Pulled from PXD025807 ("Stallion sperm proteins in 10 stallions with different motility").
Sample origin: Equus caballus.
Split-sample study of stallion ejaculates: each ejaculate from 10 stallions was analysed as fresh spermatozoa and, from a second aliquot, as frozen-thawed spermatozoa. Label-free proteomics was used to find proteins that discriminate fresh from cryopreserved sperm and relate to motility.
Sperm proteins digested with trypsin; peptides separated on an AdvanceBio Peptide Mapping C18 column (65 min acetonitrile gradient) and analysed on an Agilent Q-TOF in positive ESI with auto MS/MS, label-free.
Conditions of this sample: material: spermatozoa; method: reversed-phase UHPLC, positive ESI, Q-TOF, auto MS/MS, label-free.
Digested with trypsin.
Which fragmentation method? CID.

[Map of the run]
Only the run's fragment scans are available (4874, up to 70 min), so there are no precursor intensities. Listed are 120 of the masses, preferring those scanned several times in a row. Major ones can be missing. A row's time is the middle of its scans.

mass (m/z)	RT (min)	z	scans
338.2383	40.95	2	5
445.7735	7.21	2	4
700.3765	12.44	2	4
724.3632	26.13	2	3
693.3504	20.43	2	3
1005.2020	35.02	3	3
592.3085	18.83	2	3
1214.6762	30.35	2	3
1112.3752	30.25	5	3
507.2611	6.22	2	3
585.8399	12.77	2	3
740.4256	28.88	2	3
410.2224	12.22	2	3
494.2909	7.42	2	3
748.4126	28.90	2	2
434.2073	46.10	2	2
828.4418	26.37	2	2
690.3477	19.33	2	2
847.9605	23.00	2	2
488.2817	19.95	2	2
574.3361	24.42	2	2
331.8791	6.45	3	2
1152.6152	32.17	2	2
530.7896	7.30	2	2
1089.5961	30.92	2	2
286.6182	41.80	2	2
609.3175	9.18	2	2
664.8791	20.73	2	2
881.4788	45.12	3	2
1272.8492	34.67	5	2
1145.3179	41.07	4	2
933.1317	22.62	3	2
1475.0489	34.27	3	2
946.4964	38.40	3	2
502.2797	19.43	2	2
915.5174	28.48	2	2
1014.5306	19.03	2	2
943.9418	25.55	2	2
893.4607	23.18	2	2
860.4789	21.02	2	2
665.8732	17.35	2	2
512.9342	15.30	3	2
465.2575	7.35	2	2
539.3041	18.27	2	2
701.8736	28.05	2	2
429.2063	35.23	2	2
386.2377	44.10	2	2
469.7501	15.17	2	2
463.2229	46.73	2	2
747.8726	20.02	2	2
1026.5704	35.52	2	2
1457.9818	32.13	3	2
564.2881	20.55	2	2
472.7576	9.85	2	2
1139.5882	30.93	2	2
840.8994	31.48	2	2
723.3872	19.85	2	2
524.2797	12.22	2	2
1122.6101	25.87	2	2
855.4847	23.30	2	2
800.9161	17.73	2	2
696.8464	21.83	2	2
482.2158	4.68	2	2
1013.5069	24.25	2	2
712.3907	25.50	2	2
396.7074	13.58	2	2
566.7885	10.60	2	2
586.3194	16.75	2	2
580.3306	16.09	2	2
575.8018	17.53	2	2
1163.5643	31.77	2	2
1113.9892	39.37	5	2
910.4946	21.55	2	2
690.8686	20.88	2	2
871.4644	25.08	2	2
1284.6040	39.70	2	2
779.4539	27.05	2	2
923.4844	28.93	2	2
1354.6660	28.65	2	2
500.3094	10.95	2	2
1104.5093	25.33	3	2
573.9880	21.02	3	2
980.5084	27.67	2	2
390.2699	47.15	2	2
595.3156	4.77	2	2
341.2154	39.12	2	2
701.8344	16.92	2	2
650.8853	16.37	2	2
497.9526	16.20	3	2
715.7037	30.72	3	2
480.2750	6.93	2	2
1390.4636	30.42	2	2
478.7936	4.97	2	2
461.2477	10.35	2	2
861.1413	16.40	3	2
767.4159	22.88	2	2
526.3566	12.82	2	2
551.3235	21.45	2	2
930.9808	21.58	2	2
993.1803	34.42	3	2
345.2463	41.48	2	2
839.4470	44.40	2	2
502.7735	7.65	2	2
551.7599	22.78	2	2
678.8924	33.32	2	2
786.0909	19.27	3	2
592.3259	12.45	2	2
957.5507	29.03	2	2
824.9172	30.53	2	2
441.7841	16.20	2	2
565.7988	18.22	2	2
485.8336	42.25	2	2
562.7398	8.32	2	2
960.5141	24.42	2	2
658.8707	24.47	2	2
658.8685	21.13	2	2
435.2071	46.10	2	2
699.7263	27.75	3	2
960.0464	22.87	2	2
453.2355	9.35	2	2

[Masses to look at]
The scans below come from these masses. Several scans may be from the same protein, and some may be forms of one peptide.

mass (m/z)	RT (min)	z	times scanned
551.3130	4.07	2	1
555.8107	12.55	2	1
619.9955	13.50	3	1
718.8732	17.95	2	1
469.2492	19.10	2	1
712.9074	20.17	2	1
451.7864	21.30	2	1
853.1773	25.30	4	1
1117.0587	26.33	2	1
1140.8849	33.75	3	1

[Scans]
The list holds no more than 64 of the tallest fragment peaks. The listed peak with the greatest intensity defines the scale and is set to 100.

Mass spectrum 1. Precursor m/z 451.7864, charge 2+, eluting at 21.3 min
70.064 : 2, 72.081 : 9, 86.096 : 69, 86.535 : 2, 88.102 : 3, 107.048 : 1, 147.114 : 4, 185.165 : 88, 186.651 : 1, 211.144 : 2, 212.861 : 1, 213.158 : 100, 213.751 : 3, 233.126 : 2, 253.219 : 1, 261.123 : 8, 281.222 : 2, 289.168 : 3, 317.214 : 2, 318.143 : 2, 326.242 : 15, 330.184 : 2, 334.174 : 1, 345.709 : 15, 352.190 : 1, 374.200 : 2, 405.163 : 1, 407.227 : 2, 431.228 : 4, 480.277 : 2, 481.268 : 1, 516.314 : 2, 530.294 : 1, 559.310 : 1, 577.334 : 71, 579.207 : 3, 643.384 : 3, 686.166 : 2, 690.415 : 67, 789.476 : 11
Best candidate: LVIPYGLK 0.99
Fragment ions: imm P (70.064), imm V (72.081), imm L/I (86.096), y1+ (147.114), a2+ (185.165), internal IP (211.144), b2+ (213.158), internal PY-CO (233.126), internal PY (261.123), y5++ (289.168), y3+ (317.214), internal PYG (318.143), b3+ (326.242), internal YGL (334.174), y6++ (345.709), internal IPYG (431.228), y4+ (480.277), y5+ (577.334), b6+ (643.384), y6+ (690.415), y7+ (789.476)

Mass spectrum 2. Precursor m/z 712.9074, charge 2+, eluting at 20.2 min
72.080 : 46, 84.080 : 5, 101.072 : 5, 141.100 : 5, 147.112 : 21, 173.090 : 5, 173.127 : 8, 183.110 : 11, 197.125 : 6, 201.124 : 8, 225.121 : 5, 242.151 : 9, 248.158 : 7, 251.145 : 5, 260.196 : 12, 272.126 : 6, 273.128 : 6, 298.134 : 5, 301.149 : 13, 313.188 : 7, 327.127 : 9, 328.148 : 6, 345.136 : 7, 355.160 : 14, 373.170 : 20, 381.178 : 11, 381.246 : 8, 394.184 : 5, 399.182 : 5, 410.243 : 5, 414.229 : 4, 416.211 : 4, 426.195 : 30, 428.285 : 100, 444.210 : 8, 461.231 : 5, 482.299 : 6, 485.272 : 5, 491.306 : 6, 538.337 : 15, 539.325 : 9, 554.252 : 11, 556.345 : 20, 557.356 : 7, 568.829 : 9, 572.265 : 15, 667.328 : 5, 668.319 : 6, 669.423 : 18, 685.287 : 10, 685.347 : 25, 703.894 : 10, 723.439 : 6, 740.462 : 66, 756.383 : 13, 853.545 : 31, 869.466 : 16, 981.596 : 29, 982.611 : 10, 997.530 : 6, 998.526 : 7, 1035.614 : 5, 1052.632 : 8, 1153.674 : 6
Best candidate: GDVTAQIALQPALK 0.99
Fragment ions: imm V (72.080), imm K-NH3 (84.080), y1+ (147.112), internal TA (173.090), internal VT-CO (173.127), internal VT-H2O (183.110), internal VT (201.124), y2+ (260.196), b3+ (272.126), internal TAQ (301.149), internal AQI (313.188), b4-H2O+ (355.160), b4+ (373.170), a5+ (416.211), b5-H2O+ (426.195), y4+ (428.285), b5+ (444.210), y9++ (491.306), y5-NH3+ (539.325), b6-H2O+ (554.252), y5+ (556.345), y11-NH3++ (568.829), b6+ (572.265), b7-H2O+ (667.328), b7-NH3+ (668.319), y6+ (669.423), b7+ (685.347), precursor-H2O++ (703.894), y7-NH3+ (723.439), y7+ (740.462), b8+ (756.383), y8+ (853.545), b9+ (869.466), y9+ (981.596), b10+ (997.530), b10+ 13C (998.526), y10-NH3+ (1035.614), y10+ (1052.632), y11+ (1153.674)

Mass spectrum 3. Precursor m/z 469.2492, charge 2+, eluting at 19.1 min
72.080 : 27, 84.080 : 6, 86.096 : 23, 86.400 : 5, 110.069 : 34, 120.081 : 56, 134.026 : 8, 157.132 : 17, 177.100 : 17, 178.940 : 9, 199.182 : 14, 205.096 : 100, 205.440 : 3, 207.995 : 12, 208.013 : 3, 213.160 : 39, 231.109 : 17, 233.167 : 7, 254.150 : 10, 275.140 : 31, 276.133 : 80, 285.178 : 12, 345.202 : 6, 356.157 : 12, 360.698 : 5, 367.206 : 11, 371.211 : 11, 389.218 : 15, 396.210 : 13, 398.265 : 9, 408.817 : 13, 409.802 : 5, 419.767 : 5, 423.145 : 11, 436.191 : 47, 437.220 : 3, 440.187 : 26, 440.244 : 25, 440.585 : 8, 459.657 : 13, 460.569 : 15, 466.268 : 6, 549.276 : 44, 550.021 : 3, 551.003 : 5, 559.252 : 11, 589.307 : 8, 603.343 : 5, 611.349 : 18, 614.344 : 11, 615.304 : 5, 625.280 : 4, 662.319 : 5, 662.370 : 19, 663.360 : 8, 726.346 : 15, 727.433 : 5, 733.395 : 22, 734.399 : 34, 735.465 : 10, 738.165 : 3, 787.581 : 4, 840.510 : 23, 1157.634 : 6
Best candidate: GFALITC(cam)R 0.95
Fragment ions: imm L/I (86.096), imm F (120.081), a2+ (177.100), b2+ (205.096), y4++ (275.140), b3+ (276.133), y6++ (367.206), b4-H2O+ (371.211), b4+ (389.218), y3+ (436.191), y4+ (549.276), b6+ (603.343), y5+ (662.370), y6+ (733.395)

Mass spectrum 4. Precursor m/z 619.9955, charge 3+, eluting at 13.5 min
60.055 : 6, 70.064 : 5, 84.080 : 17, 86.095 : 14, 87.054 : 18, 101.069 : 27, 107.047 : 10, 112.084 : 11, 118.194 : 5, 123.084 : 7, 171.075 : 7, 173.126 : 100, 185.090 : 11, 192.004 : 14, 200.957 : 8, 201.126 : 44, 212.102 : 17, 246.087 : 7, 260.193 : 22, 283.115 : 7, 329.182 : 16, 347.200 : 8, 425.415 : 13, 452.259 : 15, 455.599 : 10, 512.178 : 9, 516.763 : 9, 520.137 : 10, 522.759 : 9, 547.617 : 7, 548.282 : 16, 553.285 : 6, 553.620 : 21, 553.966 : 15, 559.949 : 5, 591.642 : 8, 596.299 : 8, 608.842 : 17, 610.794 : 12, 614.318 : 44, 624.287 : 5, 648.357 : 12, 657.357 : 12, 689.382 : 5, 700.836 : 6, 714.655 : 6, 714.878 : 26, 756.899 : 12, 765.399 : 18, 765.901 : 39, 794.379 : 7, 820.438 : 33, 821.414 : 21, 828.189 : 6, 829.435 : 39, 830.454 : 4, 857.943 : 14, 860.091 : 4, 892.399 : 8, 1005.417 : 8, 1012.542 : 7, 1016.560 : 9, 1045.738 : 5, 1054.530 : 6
Best candidate: SLQTDPIAEEKKEEIK 0.90
Fragment ions: imm P (70.064), imm K-NH3 (84.080), imm L/I (86.095), a2+ (173.126), b2+ (201.126), y2+ (260.193), b3+ (329.182), y7++ (452.259), y10++ (608.842), precursor-NH3+++ (614.318), b6-H2O+ (624.287), y11-H2O++ (648.357), y11++ (657.357), y12++ (714.878), y13-NH3++ (756.899), y13++ (765.399), y14-H2O++ (820.438), y14++ (829.435)

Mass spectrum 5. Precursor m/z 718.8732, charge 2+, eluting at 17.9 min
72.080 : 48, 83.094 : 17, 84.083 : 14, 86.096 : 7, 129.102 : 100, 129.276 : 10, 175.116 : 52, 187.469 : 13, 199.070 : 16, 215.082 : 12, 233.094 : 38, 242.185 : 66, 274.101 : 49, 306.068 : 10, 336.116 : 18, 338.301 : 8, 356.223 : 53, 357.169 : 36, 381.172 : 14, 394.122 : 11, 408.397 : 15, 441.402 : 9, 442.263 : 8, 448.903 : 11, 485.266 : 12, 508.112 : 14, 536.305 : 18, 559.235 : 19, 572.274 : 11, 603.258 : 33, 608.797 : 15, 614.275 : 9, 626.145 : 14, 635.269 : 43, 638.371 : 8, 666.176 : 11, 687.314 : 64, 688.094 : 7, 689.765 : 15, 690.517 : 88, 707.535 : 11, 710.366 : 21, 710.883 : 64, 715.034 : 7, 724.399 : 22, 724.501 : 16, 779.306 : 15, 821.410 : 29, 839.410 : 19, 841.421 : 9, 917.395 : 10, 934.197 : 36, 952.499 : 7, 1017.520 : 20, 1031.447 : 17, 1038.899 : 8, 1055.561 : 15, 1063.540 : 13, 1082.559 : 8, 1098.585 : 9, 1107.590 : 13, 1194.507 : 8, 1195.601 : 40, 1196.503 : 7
Best candidate: KLNELESDLTFK 0.35 / something unlisted 0.65
Fragment ions: imm L/I (86.096), y1-H2O+ (129.102), b2+ (242.185), b3+ (356.223), b4+ (485.266), y6+ (710.366), y7-H2O+ (821.410), y7+ (839.410), y8+ (952.499), y9-H2O+ (1063.540), y10+ (1195.601)

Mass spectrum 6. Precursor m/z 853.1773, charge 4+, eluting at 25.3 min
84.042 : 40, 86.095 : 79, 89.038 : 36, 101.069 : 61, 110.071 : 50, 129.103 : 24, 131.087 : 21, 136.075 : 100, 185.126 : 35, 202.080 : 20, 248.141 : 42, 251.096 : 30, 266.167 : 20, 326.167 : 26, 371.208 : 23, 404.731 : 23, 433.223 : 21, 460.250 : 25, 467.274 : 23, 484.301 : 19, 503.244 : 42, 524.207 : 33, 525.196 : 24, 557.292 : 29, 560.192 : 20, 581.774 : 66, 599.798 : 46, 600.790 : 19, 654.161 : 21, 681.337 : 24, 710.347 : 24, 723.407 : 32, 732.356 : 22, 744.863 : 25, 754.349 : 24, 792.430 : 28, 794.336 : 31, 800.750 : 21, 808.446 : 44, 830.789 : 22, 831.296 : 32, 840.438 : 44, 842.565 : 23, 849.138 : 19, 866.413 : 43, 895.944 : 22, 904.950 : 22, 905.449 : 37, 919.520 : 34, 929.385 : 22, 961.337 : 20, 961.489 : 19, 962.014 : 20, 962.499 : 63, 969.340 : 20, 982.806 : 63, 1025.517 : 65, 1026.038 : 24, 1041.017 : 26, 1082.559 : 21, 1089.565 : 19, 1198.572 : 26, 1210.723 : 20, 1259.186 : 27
Best candidate: KHSLPDLQYDYGALEPYINAQIMQLHHSK 0.85 / something unlisted 0.15
Fragment ions: imm L/I (86.095), imm Q (101.069), imm H (110.071), y1-H2O+ (129.103), imm Y (136.075), internal LPD (326.167), y3+ (371.208), b8++ (460.250), internal LEPY (503.244), b13++ (744.863), y14++ (840.438), y15-H2O++ (895.944), y15++ (904.950), b16-H2O++ (905.449), y16++ (961.489), y18++ (1025.517), b9+ (1082.559)

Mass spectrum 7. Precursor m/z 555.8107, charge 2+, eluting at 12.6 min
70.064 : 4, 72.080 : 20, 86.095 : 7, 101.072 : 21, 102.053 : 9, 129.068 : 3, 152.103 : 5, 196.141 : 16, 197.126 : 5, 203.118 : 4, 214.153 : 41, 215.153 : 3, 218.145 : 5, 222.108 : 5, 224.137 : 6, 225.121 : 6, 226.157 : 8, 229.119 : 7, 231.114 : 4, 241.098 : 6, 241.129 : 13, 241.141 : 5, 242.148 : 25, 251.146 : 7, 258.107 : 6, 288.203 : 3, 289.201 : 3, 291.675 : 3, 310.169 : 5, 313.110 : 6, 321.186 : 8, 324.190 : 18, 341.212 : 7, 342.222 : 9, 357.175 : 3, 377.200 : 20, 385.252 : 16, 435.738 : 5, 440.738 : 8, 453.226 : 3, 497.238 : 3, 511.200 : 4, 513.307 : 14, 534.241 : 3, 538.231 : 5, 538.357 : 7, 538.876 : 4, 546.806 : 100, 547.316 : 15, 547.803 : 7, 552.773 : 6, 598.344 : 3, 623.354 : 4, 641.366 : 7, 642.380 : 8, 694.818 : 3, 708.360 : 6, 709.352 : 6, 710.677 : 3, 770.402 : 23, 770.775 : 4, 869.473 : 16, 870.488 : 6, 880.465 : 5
Best candidate: QLVEQQPIR 0.99
Fragment ions: imm P (70.064), imm V (72.080), imm L/I (86.095), a1+ (101.072), imm E (102.053), a2+ (214.153), b2-H2O+ (224.137), b2-NH3+ (225.121), b2+ (242.148), internal EQ (258.107), y2+ (288.203), y5++ (321.186), b3-NH3+ (324.190), b3+ (341.212), y6-NH3++ (377.200), y3+ (385.252), b4-NH3+ (453.226), y4+ (513.307), precursor-H2O++ (546.806), y5+ (641.366), b6-H2O+ (708.360), b6-NH3+ (709.352), y6+ (770.402), y7+ (869.473)

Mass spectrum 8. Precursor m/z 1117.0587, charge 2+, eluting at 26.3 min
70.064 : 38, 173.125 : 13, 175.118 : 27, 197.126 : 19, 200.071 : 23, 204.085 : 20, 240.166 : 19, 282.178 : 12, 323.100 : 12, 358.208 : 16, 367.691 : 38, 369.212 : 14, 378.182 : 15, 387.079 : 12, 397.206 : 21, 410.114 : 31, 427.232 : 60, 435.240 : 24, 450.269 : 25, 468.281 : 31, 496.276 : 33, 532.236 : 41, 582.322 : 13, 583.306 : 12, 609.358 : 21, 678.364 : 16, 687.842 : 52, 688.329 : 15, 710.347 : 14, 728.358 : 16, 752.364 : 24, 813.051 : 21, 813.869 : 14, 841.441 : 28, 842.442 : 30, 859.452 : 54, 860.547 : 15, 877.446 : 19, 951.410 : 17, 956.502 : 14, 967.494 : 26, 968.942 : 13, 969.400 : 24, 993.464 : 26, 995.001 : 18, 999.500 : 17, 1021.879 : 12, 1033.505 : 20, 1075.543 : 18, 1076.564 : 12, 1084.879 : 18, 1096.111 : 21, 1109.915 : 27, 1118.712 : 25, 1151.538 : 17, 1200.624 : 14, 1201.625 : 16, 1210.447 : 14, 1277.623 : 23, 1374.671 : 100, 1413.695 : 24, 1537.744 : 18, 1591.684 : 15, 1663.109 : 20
Best candidate: LDAPVISYPPFPGNEANYLR 0.90
Fragment ions: imm P (70.064), y1+ (175.118), a4+ (369.212), b4+ (397.206), a5+ (468.281), b5+ (496.276), b6+ (609.358), y12++ (687.842), b8-H2O+ (841.441), b8-H2O+ 13C (842.442), b8+ (859.452), b9+ (956.502), y17++ (967.494), y9+ (1033.505), b11+ (1200.624), b11+ 13C (1201.625), y11+ (1277.623), y12+ (1374.671), y13+ (1537.744)

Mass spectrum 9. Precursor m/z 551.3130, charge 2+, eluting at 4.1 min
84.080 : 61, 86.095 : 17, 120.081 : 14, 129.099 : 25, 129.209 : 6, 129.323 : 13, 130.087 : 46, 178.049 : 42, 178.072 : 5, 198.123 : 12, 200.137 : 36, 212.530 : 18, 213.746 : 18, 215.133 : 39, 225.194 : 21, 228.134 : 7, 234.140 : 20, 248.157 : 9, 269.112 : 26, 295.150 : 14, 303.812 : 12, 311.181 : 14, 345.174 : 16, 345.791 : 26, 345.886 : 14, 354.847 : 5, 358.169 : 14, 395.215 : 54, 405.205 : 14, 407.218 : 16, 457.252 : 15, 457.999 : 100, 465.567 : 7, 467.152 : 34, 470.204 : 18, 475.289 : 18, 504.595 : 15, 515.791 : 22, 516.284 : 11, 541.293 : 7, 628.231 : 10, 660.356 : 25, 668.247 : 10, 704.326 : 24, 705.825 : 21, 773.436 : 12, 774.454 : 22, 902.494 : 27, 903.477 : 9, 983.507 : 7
Best candidate: AKELNALQSK 0.99
Fragment ions: imm K-NH3 (84.080), imm L/I (86.095), y1-H2O+ (129.099), y1-NH3+ (130.087), b2+ (200.137), y2+ (234.140), y3-NH3+ (345.174), y4+ (475.289), y9++ (515.791), y6+ (660.356), y7+ (773.436), y8+ (902.494)

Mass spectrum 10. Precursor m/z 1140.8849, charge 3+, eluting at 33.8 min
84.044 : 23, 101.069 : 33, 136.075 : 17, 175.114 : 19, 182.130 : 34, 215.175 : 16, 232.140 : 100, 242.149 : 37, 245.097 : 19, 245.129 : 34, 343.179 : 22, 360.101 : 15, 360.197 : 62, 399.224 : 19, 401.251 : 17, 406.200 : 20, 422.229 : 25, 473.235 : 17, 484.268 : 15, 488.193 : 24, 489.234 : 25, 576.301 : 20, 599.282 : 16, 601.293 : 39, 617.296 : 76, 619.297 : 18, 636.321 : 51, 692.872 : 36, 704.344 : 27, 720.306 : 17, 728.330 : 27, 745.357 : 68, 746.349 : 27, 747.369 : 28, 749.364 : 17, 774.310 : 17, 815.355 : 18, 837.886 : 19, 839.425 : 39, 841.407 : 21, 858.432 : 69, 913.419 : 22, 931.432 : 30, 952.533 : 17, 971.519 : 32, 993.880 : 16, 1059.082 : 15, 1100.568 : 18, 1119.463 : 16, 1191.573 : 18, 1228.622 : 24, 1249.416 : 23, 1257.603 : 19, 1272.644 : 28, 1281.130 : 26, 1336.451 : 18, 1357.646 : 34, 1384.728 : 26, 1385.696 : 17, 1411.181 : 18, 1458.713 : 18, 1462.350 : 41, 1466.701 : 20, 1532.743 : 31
Best candidate: MIIDQMQALQVLYEASQTEQELLQQEQGR 0.99
Fragment ions: imm E-H2O (84.044), imm Q (101.069), imm Y (136.075), y2+ (232.140), internal LQ (242.149), b2+ (245.129), y3-NH3+ (343.179), y3+ (360.197), b4+ (473.235), internal TEQE (488.193), y4+ (489.234), y5-H2O+ (599.282), b5+ (601.293), y5+ (617.296), y6-NH3+ (728.330), y6+ (745.357), y7-NH3+ (841.407), y7+ (858.432), b8-H2O+ (913.419), b8+ (931.432), y8+ (971.519), y9+ (1100.568), y10+ (1228.622), y22-NH3++ (1272.644), y22++ (1281.130), y11+ (1357.646), b12+ (1384.728), y12+ (1458.713)

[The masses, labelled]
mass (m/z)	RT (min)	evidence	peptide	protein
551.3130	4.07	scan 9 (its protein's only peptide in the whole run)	AKELNALQSK	Uncharacterized protein (A0A3Q2KZ83) (rests on one peptide)
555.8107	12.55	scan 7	QLVEQQPIR	RSPH6A
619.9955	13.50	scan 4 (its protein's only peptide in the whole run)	SLQTDPIAEEKKEEIK	Fibrous sheath CABYR binding protein (A0A9L0TGR2) (rests on one peptide)
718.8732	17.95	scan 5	KLNELESDLTFK (only a guess)	PDXDC1, if the peptide is right
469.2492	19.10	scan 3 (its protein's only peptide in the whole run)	GFALITC(cam)R	RNASE9 (rests on one peptide)
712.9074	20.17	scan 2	GDVTAQIALQPALK	SOD2
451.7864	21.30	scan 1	LVIPYGLK	CABYR
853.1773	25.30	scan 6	KHSLPDLQYDYGALEPYINAQIMQLHHSK	SOD2
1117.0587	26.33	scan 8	LDAPVISYPPFPGNEANYLR	RSPH6A
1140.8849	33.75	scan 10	MIIDQMQALQVLYEASQTEQELLQQEQGR	CCDC136

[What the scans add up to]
- Scans 2 and 6: 2 peptides of Superoxide dismutase [Mn], mitochondrial (SOD2, Q9XS41). These scans cover residues 25-53 and 76-89 of its 222 residues.
- Scans 7 and 8: 2 peptides of Radial spoke head 6 homolog A (RSPH6A, A0A5F5PIM7). These scans cover residues 295-303 and 426-445 of its 680 residues.